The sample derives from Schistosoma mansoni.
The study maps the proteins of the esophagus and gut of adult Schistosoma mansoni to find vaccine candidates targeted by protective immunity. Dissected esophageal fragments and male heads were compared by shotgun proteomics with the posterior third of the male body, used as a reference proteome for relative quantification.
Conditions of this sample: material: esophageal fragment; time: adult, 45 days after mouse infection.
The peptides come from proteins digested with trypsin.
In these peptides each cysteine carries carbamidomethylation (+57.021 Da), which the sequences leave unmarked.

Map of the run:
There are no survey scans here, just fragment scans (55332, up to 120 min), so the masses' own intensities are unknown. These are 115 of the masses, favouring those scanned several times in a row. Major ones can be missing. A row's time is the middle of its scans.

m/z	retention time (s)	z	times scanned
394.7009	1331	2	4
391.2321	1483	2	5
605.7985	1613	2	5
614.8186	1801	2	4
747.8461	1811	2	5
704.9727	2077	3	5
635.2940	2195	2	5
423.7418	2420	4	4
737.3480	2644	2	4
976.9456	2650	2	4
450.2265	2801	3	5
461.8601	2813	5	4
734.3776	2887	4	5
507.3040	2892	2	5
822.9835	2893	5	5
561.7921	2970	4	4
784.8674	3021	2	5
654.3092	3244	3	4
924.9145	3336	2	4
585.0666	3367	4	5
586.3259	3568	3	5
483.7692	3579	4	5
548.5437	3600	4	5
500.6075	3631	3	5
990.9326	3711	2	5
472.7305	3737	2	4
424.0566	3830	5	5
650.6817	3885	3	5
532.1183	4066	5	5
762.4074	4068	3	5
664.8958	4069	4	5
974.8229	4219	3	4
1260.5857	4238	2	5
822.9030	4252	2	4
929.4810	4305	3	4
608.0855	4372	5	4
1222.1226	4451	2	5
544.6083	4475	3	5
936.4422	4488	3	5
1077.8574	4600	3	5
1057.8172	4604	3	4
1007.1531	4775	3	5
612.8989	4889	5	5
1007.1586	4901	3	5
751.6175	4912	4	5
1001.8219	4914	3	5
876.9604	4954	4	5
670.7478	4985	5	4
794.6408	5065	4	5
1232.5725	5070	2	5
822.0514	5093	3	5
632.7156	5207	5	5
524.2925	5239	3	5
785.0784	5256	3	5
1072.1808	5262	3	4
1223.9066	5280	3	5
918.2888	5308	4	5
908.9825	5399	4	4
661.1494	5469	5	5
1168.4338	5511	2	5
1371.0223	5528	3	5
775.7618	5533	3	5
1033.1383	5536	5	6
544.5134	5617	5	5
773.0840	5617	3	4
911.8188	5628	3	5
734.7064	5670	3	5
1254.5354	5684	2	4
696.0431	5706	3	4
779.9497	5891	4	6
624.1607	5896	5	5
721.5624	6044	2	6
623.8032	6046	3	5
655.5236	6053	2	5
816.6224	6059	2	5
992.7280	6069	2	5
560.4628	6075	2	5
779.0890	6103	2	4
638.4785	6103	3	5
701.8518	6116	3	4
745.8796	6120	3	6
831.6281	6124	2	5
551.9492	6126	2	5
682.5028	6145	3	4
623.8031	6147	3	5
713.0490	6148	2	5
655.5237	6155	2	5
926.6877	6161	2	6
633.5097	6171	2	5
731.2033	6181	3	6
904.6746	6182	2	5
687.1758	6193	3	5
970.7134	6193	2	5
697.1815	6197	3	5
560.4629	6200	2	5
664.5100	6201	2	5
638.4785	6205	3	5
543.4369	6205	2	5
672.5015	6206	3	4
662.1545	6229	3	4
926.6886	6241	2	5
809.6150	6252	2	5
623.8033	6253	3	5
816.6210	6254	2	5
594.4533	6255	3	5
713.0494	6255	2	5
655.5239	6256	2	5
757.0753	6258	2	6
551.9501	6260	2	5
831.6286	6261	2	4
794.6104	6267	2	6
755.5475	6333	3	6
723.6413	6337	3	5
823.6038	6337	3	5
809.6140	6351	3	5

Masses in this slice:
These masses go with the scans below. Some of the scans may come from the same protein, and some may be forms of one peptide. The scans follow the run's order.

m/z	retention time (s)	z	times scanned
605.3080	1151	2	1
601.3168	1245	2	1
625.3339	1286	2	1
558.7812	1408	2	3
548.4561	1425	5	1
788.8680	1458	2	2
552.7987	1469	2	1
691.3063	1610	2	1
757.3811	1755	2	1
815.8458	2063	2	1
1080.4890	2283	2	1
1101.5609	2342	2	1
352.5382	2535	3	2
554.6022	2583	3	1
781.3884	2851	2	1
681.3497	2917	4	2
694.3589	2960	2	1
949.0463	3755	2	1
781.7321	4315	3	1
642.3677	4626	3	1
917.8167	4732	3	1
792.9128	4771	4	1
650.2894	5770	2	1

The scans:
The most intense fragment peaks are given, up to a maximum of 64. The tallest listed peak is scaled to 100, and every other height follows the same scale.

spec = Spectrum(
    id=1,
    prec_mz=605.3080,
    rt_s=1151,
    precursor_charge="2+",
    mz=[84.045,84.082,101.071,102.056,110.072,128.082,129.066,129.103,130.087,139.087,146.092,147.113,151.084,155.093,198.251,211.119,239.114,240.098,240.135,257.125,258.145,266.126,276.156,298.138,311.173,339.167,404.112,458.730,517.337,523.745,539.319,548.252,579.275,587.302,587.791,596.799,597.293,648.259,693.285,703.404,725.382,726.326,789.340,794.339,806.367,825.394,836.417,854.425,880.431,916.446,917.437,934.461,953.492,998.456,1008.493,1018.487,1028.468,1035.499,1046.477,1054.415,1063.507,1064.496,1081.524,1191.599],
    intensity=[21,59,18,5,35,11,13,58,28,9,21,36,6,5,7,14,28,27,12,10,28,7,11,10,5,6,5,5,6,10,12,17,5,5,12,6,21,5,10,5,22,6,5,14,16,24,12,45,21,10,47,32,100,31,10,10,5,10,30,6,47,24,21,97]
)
Putative IDs:
1. KEYSKPSNEK [40%]
Protein: DNA topoisomerase I (A0A3Q0KE80), if the peptide is right
Peak labels: 147.113: y1, 276.156: y2, 1081.524: y9, 258.145: b2, 934.461: b8, 1063.507: b9, 129.103: y1-H2O, 130.087: y1-NH3, 1064.496: y9-NH3, 240.135: b2-H2O, 916.446: b8-H2O, 917.437: b8-NH3, 458.730: b8-H2O 2+, 1046.477: b9-NH3, 523.745: b9-NH3 2+, 596.799: precursor-NH3 2+, 84.045: Imm-E-H2O, 84.082: Imm-K-NH3, 102.056: Imm-E

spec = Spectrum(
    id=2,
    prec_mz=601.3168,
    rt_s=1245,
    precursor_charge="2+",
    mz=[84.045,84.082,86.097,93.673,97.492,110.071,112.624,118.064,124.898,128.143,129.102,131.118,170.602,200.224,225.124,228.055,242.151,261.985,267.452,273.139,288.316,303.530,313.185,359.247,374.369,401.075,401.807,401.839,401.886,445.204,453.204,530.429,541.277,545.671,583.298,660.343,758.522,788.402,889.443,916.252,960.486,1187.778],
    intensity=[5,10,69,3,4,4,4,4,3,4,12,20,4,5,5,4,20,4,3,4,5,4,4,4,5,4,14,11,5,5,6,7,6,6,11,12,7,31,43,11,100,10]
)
Putative IDs:
1. IQATGASVQNGR [90%]
Protein: PPM-type phosphatase domain-containing protein (A0A5K4F0L3)
Peak labels: 660.343: y6, 788.402: y8, 889.443: y9, 960.486: y10, 242.151: b2, 313.185: b3, 225.124: b2-NH3, 84.045: Imm-Q-NH3, 86.097: Imm-L/I

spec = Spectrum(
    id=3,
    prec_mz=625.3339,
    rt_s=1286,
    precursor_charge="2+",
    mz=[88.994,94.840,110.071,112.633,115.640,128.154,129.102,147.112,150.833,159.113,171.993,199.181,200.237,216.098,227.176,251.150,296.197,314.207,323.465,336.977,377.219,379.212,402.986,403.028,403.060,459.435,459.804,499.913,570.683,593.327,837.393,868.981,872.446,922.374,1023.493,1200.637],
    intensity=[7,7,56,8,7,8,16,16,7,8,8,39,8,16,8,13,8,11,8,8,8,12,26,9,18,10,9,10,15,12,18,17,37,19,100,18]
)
Putative IDs:
1. IISVEDSSGSKK [90%]
Protein: Putative homer (A0A3Q0KDV8)
Peak labels: 147.112: y1, 593.327: y6, 837.393: y8, 1023.493: y10, 227.176: b2, 314.207: b3, 129.102: y1-H2O, 296.197: b3-H2O, 199.181: a2

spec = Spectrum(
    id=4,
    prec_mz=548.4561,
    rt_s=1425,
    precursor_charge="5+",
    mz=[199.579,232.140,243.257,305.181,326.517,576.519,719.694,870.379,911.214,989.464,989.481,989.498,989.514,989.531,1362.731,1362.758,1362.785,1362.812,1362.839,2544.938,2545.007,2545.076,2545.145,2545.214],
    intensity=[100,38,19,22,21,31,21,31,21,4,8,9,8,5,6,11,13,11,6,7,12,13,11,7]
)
Putative IDs: unknown

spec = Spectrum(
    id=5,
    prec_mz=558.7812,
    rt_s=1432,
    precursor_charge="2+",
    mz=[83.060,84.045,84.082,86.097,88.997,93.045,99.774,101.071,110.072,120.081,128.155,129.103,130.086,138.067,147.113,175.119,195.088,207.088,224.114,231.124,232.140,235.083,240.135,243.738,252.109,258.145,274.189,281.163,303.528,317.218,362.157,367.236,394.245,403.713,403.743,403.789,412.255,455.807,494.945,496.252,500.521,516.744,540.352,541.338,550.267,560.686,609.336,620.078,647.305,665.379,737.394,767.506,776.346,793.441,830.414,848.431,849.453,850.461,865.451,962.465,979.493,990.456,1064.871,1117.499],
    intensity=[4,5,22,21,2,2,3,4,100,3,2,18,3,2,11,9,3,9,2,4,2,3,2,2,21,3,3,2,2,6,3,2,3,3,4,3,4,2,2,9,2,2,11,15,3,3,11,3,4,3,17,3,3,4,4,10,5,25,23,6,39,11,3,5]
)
Putative IDs:
1. HNQQLSSFR [99%]
Protein: Protein kinase domain-containing protein (A0A5K4F6K2)
Peak labels: 175.119: y1, 496.252: y4, 609.336: y5, 737.394: y6, 865.451: y7, 979.493: y8, 252.109: b2, 848.431: y7-NH3, 962.465: y8-NH3, 235.083: b2-NH3, 362.157: b3-H2O, 224.114: a2, 550.267: precursor-NH3 2+, 84.045: Imm-Q-NH3, 86.097: Imm-L/I, 101.071: Imm-Q, 110.072: Imm-H, 120.081: Imm-F

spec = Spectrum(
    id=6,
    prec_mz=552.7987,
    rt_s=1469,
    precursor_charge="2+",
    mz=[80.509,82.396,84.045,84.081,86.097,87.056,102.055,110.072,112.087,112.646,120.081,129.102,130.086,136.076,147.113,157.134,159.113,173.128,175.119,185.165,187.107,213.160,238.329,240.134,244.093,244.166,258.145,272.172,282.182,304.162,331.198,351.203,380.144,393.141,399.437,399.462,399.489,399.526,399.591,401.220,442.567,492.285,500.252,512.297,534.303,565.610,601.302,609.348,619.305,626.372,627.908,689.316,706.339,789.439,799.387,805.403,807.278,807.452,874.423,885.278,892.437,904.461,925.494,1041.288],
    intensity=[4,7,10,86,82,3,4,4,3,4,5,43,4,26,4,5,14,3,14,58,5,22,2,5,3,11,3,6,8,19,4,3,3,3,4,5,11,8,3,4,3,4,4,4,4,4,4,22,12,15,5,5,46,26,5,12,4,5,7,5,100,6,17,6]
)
Putative IDs:
1. VLSVSSSNSPK [99%]
Protein: PDZ domain-containing protein (A0A3Q0KNR9)
Peak labels: 147.113: y1, 244.166: y2, 331.198: y3, 619.305: y6, 706.339: y7, 805.403: y8, 892.437: y9, 213.160: b2, 129.102: y1-H2O, 130.086: y1-NH3, 689.316: y7-NH3, 874.423: y9-H2O, 282.182: b3-H2O, 185.165: a2, 159.113: int(SV-CO), 187.107: int(SV), 84.081: Imm-K-NH3, 86.097: Imm-L/I, 87.056: Imm-N

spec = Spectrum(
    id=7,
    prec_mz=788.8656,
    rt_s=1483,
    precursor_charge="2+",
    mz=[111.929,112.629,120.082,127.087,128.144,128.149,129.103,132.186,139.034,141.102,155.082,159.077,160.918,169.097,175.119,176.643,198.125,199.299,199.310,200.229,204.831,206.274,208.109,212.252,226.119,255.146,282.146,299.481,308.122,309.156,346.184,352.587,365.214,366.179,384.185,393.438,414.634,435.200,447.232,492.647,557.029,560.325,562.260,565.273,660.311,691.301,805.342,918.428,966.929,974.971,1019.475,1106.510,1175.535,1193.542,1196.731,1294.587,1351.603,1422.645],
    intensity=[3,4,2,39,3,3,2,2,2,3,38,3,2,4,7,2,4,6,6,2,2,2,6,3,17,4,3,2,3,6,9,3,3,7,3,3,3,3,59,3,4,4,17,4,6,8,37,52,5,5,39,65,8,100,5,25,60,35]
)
Putative IDs:
1. GPAGTSSTLNEDTGNR [99%]
Protein: non-specific serine/threonine protein kinase (A0A3Q0KH75)
Peak labels: 175.119: y1, 346.184: y3, 447.232: y4, 562.260: y5, 691.301: y6, 805.342: y7, 918.428: y8, 1019.475: y9, 1106.510: y10, 1193.542: y11, 1294.587: y12, 1351.603: y13, 1422.645: y14, 155.082: b2, 226.119: b3, 384.185: b5, 1175.535: y11-H2O, 208.109: b3-H2O, 366.179: b5-H2O, 127.087: a2, 198.125: a3, 141.102: int(PA-CO), 159.077: int(GT), 169.097: int(PA)

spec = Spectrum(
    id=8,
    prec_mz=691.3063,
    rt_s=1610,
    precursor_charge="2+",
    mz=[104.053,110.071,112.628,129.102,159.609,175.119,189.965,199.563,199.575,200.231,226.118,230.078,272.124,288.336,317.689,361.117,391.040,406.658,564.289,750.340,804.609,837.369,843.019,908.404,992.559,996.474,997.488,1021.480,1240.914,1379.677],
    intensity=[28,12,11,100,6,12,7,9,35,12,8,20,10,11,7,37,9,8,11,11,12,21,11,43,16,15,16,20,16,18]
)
Putative IDs:
1. NDMLASGSGDSTAR [90%]
Protein: Transducin beta-like (G4M196)
Peak labels: 175.119: y1, 750.340: y8, 837.369: y9, 908.404: y10, 1021.480: y11, 230.078: b2, 361.117: b3, 104.053: Imm-M

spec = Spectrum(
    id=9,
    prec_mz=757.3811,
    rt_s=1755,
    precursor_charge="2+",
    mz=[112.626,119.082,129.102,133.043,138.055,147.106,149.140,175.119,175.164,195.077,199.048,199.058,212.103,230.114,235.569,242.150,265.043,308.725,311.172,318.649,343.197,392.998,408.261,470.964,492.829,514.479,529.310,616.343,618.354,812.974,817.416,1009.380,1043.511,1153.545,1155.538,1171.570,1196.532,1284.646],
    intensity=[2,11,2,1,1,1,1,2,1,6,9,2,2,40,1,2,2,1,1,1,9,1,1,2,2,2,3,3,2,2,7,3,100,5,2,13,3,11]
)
Putative IDs:
1. TQIQPESNSPSGIR [99%]
Protein: Putative homer (A0A3Q0KDV8)
Peak labels: 175.119: y1, 529.310: y5, 616.343: y6, 817.416: y8, 1043.511: y10, 1171.570: y11, 1284.646: y12, 230.114: b2, 343.197: b3, 212.103: b2-H2O, 242.150: int(QI)

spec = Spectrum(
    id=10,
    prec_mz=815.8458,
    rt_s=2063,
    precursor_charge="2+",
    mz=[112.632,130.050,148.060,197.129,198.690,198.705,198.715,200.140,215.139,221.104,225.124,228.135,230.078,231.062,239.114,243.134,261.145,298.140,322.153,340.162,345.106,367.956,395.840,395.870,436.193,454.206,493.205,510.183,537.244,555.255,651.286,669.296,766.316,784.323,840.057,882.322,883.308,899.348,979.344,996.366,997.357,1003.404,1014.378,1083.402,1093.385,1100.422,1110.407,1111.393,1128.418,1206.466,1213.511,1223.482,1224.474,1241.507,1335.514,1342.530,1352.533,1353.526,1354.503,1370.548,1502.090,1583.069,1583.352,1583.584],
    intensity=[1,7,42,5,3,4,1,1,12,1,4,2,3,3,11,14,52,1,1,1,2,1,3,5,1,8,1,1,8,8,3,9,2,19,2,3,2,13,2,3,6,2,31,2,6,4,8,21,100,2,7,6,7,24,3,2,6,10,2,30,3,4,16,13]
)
Putative IDs:
1. HTTNTNDDDNLELE [99%]
Protein: Smp_201600 (G4VCZ2)
Peak labels: 148.060: y1, 261.145: y2, 239.114: b2, 340.162: b3, 454.206: b4, 555.255: b5, 669.296: b6, 784.323: b7, 899.348: b8, 1014.378: b9, 1128.418: b10, 1241.507: b11, 1370.548: b12, 130.050: y1-H2O, 243.134: y2-H2O, 221.104: b2-H2O, 322.153: b3-H2O, 436.193: b4-H2O, 537.244: b5-H2O, 651.286: b6-H2O, 766.316: b7-H2O, 882.322: b8-NH3, 996.366: b9-H2O, 997.357: b9-NH3, 1110.407: b10-H2O, 1111.393: b10-NH3, 1223.482: b11-H2O, 1224.474: b11-NH3, 1352.533: b12-H2O, 1353.526: b12-NH3, 1100.422: a10, 1213.511: a11, 200.140: int(NL-CO), 228.135: int(NL), 230.078: int(ND), 231.062: int(DD), 345.106: int(NDD)

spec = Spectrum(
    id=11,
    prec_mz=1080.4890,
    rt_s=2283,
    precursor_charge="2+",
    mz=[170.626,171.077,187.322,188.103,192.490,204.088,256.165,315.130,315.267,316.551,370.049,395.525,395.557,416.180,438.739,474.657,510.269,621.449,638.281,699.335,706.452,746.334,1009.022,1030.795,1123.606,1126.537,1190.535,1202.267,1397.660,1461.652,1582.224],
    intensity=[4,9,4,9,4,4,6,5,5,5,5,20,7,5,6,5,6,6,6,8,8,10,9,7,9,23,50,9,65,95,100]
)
Putative IDs: no peptide assigned

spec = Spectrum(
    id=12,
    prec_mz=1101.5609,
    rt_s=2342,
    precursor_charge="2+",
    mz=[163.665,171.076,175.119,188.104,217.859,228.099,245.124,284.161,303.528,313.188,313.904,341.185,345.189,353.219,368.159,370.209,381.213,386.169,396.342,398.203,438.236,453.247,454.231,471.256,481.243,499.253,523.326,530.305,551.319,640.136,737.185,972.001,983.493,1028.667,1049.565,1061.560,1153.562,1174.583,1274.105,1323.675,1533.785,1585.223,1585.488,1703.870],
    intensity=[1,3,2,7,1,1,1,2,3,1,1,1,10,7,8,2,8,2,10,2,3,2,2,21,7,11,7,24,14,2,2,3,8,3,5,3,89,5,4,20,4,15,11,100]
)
Putative IDs: no peptide assigned

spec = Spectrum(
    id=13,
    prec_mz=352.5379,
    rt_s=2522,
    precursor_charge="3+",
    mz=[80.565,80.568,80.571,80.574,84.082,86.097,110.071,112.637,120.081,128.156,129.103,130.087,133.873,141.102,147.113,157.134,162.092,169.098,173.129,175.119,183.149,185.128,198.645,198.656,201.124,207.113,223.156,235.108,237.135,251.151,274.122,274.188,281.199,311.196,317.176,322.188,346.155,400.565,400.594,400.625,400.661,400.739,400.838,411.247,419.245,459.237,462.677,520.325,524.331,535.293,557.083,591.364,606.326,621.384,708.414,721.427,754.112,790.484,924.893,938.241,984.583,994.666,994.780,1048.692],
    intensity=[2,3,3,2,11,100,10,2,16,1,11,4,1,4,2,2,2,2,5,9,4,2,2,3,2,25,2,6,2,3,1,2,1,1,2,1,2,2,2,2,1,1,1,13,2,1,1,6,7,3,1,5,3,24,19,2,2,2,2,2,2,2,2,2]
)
Putative IDs:
1. ISFSPIHVR [99%]
Protein: Formin-like (A0A3Q0KNX0)
Peak labels: 175.119: y1, 274.188: y2, 411.247: y3, 524.331: y4, 621.384: y5, 311.196: y5 2+, 708.414: y6, 201.124: b2, 419.245: y7-H2O 2+, 173.129: a2, 207.113: int(SF-CO), 223.156: int(IH-CO), 235.108: int(SF), 237.135: int(HV), 251.151: int(IH), 86.097: Imm-L/I, 110.071: Imm-H, 120.081: Imm-F

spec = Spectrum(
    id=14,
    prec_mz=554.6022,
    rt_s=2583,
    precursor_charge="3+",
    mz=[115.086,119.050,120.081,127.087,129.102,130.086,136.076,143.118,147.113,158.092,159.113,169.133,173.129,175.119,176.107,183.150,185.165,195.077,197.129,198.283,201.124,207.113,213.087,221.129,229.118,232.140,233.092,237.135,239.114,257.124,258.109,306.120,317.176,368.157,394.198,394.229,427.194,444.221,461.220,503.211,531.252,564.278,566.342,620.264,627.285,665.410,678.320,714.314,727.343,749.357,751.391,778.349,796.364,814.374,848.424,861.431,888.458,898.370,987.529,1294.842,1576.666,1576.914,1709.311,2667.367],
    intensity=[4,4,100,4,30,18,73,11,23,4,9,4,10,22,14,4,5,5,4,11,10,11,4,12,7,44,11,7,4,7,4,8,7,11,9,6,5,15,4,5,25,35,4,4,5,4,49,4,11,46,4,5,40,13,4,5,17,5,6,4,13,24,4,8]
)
Putative IDs:
1. HTEPVYSVAFSPDGR [99%]
Protein: Transducin beta-like (G4M196)
Peak labels: 175.119: y1, 232.140: y2, 444.221: y4, 531.252: y5, 678.320: y6, 749.357: y7, 848.424: y8, 239.114: b2, 368.157: b3, 564.278: b5, 727.343: b6, 814.374: b7, 158.092: y1-NH3, 427.194: y4-NH3, 257.124: y5-H2O 2+, 796.364: b7-H2O, 169.133: int(PV-CO), 197.129: int(PV), 213.087: int(PD), 120.081: Imm-F, 136.076: Imm-Y

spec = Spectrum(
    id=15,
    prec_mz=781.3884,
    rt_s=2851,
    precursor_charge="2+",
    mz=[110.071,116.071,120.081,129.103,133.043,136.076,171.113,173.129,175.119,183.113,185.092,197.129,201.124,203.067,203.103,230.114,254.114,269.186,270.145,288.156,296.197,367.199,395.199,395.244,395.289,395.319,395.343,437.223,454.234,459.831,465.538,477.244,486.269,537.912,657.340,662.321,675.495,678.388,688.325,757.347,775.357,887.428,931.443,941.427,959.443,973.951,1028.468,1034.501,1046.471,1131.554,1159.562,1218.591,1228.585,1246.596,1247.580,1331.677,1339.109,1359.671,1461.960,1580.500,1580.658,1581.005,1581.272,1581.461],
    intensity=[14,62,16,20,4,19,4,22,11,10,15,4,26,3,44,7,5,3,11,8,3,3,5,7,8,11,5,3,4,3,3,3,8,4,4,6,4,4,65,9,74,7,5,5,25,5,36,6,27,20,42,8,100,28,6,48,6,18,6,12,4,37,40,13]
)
Putative IDs:
1. RSELSDSPSSLSLSP [99%]
Protein: Smp_201600 (G4VCZ2)
Peak labels: 116.071: y1, 203.103: y2, 486.269: b4, 688.325: b6, 775.357: b7, 959.443: b9, 1046.471: b10, 1159.562: b11, 1246.596: b12, 1359.671: b13, 185.092: y2-H2O, 757.347: b7-H2O, 941.427: b9-H2O, 1028.468: b10-H2O, 1228.585: b12-H2O, 931.443: a9, 1218.591: a12, 1331.677: a13, 173.129: int(LS-CO), 183.113: int(LS-H2O), 201.124: int(LS), 203.067: int(SD), 270.145: int(SSL-H2O), 288.156: int(SSL)

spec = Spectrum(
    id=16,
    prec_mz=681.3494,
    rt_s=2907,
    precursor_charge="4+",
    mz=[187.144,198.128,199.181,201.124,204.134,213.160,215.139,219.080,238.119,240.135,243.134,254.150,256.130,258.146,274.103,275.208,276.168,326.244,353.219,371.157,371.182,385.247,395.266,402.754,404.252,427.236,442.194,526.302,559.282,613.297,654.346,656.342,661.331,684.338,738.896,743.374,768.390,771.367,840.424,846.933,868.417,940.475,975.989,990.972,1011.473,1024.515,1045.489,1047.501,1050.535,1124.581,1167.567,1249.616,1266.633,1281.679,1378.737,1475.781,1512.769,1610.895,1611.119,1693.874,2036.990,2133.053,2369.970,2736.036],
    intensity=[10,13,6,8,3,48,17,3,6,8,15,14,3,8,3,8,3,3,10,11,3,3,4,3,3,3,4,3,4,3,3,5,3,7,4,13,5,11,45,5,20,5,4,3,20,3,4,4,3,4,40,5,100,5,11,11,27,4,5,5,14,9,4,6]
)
Putative IDs:
1. NSLSLPPVSESTLEWIM[Oxidation]DRFEKK [25%]
Protein: Bromodomain and PHD finger-containing protein 3 (A0A5K4F181), if the peptide is right
Peak labels: 275.208: y2, 404.252: y3, 276.168: y4 2+, 1024.515: b10, 1047.501: y17-NH3 2+

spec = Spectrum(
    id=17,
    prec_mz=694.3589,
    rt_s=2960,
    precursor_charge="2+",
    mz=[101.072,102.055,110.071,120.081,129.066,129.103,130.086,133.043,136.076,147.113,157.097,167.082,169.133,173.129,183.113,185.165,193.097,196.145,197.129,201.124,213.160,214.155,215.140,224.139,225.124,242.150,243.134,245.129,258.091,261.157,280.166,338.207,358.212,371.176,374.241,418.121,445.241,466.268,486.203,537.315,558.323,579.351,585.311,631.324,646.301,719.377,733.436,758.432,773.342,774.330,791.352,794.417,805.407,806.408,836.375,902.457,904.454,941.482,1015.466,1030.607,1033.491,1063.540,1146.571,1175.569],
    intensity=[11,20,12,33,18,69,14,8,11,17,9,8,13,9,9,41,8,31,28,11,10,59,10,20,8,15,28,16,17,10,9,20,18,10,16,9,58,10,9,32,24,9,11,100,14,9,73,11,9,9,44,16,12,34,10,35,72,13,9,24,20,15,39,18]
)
Putative IDs:
1. QIIEICPCLNK [99%]
Protein: Smp_201600 (G4VCZ2)
Peak labels: 147.113: y1, 261.157: y2, 374.241: y3, 631.324: y5, 791.352: y6, 904.454: y7, 1033.491: y8, 1146.571: y9, 242.150: b2, 129.103: y1-H2O, 130.086: y1-NH3, 774.330: y6-NH3, 1015.466: y8-H2O, 224.139: b2-H2O, 225.124: b2-NH3, 338.207: b3-NH3, 466.268: b4-H2O, 579.351: b5-H2O, 101.072: a1, 214.155: a2, 371.176: int(ICP), 418.121: int(CPC), 102.055: Imm-E, 133.043: Imm-C(cam)

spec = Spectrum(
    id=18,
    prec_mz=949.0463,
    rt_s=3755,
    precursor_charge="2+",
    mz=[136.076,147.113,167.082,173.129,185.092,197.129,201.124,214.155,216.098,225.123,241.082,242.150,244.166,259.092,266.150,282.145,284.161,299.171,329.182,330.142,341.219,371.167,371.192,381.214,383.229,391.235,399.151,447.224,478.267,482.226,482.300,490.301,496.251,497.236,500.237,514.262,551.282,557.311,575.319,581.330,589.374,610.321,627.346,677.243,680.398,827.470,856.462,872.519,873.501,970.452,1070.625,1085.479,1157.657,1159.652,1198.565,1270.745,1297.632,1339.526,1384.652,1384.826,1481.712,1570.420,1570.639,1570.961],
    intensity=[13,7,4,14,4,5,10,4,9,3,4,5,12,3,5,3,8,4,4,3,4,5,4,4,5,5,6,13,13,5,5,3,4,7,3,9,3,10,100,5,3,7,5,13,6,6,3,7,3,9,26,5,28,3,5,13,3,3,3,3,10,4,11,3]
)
Putative IDs:
1. IANTNILSPTPSVVVFPK [99%]
Protein: Putative ran-binding protein (A0A3Q0KI10)
Peak labels: 147.113: y1, 244.166: y2, 391.235: y3, 490.301: y4, 589.374: y5, 872.519: y8, 1070.625: y10, 1157.657: y11, 1270.745: y12, 299.171: b3, 514.262: b5, 627.346: b6, 827.470: b8, 282.145: b3-NH3, 496.251: b5-H2O, 497.236: b5-NH3, 610.321: b6-NH3, 266.150: int(PSV-H2O), 284.161: int(PSV), 329.182: int(TNI), 330.142: int(NTN), 341.219: int(NIL), 383.229: int(PSVV), 482.300: int(PSVVV), 581.330: int(PTPSVV)
Probable second peptide in the scan: QLEEPGEDYDYMTNSTVQGIPPSFK (3+, m/z 949.10): 242.150: b2, 371.192: b3, 381.214: y3, 478.267: y4, 500.237: b4, 575.319: y5, 1339.526: b11

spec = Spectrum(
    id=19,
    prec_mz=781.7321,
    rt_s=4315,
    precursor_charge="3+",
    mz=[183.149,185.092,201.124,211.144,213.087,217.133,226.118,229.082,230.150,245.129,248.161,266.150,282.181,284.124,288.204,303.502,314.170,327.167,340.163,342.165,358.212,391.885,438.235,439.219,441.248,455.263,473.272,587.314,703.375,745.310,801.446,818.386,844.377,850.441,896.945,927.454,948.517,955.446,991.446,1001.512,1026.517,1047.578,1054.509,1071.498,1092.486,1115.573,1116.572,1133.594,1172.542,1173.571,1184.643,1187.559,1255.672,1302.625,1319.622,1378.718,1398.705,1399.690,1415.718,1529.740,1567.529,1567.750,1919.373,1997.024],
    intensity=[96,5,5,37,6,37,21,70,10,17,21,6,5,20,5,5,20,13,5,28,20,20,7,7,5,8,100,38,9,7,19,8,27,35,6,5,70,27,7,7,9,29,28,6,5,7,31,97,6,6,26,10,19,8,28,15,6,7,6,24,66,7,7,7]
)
Putative IDs:
1. [Acetyl]-GELPIFTCQAHVFTINPQTK [99%]
Protein: Putative homer (A0A3Q0KDV8)
Peak labels: 248.161: y2, 473.272: y4, 587.314: y5, 801.446: y7, 948.517: y8, 1047.578: y9, 1184.643: y10, 1255.672: y11, 1001.512: y17 2+, 229.082: b2, 342.165: b3, 439.219: b4, 230.150: y2-H2O, 358.212: y3-H2O, 455.263: y4-H2O, 927.454: b16-NH3 2+, 314.170: a3, 327.167: int(PQT), 340.163: int(NPQ)

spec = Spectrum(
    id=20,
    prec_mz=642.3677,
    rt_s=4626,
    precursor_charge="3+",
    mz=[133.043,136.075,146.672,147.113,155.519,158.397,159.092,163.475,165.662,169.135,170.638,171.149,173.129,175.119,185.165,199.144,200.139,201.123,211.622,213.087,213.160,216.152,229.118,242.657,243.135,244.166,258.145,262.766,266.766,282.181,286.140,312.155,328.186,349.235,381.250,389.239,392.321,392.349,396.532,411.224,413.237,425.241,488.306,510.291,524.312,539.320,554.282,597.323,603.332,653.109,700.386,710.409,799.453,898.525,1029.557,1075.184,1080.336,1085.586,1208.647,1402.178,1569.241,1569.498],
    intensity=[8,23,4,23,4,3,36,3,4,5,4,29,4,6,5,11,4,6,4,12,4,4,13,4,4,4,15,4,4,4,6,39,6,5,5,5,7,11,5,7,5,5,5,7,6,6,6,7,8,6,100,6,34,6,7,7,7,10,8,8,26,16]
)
Putative IDs:
1. VVESLSLIDAVVPDVIEK [99%]
Protein: Transducin beta-like (G4M196)
Peak labels: 147.113: y1, 389.239: y3, 488.306: y4, 603.332: y5, 700.386: y6, 799.453: y7, 898.525: y8, 199.144: b2, 328.186: b3, 258.145: y2-H2O, 510.291: b5-H2O, 597.323: b6-H2O, 710.409: b7-H2O, 171.149: a2, 173.129: int(SL-CO), 185.165: int(VI-CO), 201.123: int(SL), 213.087: int(PD), 213.160: int(VI), 229.118: int(VE), 243.135: int(IE), 286.140: int(DAV), 312.155: int(VPD), 411.224: int(VVPD), 413.237: int(LIDA), 425.241: int(PDVI), 554.282: int(PDVIE)

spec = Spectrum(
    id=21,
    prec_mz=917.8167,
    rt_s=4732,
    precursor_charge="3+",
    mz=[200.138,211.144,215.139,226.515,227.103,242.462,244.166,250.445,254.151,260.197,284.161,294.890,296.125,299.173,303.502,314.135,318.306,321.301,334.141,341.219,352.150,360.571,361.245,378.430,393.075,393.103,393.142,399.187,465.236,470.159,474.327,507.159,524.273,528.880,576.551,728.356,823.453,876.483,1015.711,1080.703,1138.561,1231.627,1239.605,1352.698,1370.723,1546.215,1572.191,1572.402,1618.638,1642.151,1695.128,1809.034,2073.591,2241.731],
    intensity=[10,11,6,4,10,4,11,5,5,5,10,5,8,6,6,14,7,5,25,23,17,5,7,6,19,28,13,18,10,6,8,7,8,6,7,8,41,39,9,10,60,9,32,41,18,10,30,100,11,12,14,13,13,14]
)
Putative IDs:
1. STYLLANLPESPILTGEEGEYLTLK [90%]
Protein: Putative ran-binding protein (A0A3Q0KI10)
Peak labels: 260.197: y2, 361.245: y3, 474.327: y4, 823.453: y7, 1138.561: y10, 1239.605: y11, 1352.698: y12, 352.150: b3, 465.236: b4, 876.483: b8, 334.141: b3-H2O, 296.125: int(PES-H2O), 299.173: int(LAN), 314.135: int(PES), 524.273: int(PESPI)

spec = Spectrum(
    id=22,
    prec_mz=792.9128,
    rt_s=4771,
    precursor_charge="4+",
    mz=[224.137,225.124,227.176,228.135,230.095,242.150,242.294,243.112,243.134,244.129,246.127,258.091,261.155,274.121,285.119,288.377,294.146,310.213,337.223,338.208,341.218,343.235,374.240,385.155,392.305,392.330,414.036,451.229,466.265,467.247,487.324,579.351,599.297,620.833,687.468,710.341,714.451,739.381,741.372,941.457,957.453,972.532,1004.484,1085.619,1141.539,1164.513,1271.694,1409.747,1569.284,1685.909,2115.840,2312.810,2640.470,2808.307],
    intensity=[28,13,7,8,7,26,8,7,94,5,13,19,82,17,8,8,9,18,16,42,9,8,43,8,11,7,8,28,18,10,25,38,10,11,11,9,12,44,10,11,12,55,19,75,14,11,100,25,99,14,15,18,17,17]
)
Relative to scan 17, this peptide measures about 1780.92 Da heavier. Recurring here: that scan's b2, y2 and y3.
Putative IDs:
1. QIIEICPCLNKDYLHWLEENLLLNK [90%]
Protein: Smp_201600 (G4VCZ2)
Peak labels: 261.155: y2, 374.240: y3, 487.324: y4, 714.451: y6, 972.532: y8, 1085.619: y9, 1271.694: y10, 242.150: b2, 244.129: y2-NH3, 224.137: b2-H2O, 225.124: b2-NH3, 337.223: b3-H2O, 338.208: b3-NH3, 466.265: b4-H2O, 467.247: b4-NH3, 579.351: b5-H2O, 739.381: b6-H2O, 227.176: int(II), 228.135: int(LN), 230.095: int(CP-CO), 243.134: int(IE), 246.127: int(IC-CO), 258.091: int(CP), 274.121: int(IC), 341.218: int(NLL)

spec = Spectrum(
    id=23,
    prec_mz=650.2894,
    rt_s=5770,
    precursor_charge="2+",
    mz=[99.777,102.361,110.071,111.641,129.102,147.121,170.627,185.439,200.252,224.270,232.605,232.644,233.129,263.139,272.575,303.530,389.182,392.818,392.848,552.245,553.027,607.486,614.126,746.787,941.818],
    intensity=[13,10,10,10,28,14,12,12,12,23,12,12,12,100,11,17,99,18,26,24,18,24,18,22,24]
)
Putative IDs:
1. KPHACHFCDK [60%]
Protein: Myb1-related transcription factor (A0A3Q0KRA5), if the peptide is right
Peak labels: 129.102: y1-H2O, 110.071: Imm-H

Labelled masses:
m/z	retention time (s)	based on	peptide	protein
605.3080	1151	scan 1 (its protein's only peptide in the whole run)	KEYSKPSNEK (only a guess)	DNA topoisomerase I (A0A3Q0KE80), if the peptide is right (rests on one peptide)
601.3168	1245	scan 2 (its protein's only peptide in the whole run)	IQATGASVQNGR	PPM-type phosphatase domain-containing protein (A0A5K4F0L3) (rests on one peptide)
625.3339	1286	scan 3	IISVEDSSGSKK	Putative homer (A0A3Q0KDV8)
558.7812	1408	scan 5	HNQQLSSFR	Protein kinase domain-containing protein (A0A5K4F6K2)
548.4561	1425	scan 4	not assigned	-
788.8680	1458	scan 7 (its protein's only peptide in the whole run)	GPAGTSSTLNEDTGNR	non-specific serine/threonine protein kinase (A0A3Q0KH75) (rests on one peptide)
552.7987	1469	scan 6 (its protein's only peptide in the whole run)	VLSVSSSNSPK	PDZ domain-containing protein (A0A3Q0KNR9) (rests on one peptide)
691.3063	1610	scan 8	NDMLASGSGDSTAR	Transducin beta-like (G4M196)
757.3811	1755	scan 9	TQIQPESNSPSGIR	Putative homer (A0A3Q0KDV8)
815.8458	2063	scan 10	HTTNTNDDDNLELE	Smp_201600 (G4VCZ2)
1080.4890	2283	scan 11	not assigned	-
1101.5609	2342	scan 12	not assigned	-
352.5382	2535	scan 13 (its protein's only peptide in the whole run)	ISFSPIHVR	Formin-like (A0A3Q0KNX0) (rests on one peptide)
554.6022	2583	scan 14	HTEPVYSVAFSPDGR	Transducin beta-like (G4M196)
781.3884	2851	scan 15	RSELSDSPSSLSLSP	Smp_201600 (G4VCZ2)
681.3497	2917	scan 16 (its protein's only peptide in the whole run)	NSLSLPPVSESTLEWIM[Oxidation]DRFEKK (only a guess)	Bromodomain and PHD finger-containing protein 3 (A0A5K4F181), if the peptide is right (rests on one peptide)
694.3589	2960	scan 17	QIIEICPCLNK	Smp_201600 (G4VCZ2)
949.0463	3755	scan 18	IANTNILSPTPSVVVFPK	Putative ran-binding protein (A0A3Q0KI10)
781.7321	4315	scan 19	[Acetyl]-GELPIFTCQAHVFTINPQTK	Putative homer (A0A3Q0KDV8)
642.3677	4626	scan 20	VVESLSLIDAVVPDVIEK	Transducin beta-like (G4M196)
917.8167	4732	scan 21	STYLLANLPESPILTGEEGEYLTLK	Putative ran-binding protein (A0A3Q0KI10)
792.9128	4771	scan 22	QIIEICPCLNKDYLHWLEENLLLNK	Smp_201600 (G4VCZ2)
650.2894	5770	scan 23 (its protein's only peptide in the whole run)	KPHACHFCDK (uncertain)	Myb1-related transcription factor (A0A3Q0KRA5), if the peptide is right (rests on one peptide)

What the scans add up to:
- Scans 3, 9 and 19: 3 peptides of Putative homer (A0A3Q0KDV8). These scans cover residues 2-21, 47-58 and 116-129 of its 385 residues.
- Scans 8, 14 and 20: 3 peptides of Transducin beta-like (G4M196). These scans cover residues 74-91, 354-367 and 616-630 of its 689 residues.
- Scans 10, 15, 17 and 22: 4 peptides of Smp_201600 (G4VCZ2). These scans cover residues 41-55 and 84-122 of its 130 residues.
- Scans 18 and 21: 2 peptides of Putative ran-binding protein (A0A3Q0KI10). These scans cover residues 365-382 and 557-581 of its 786 residues.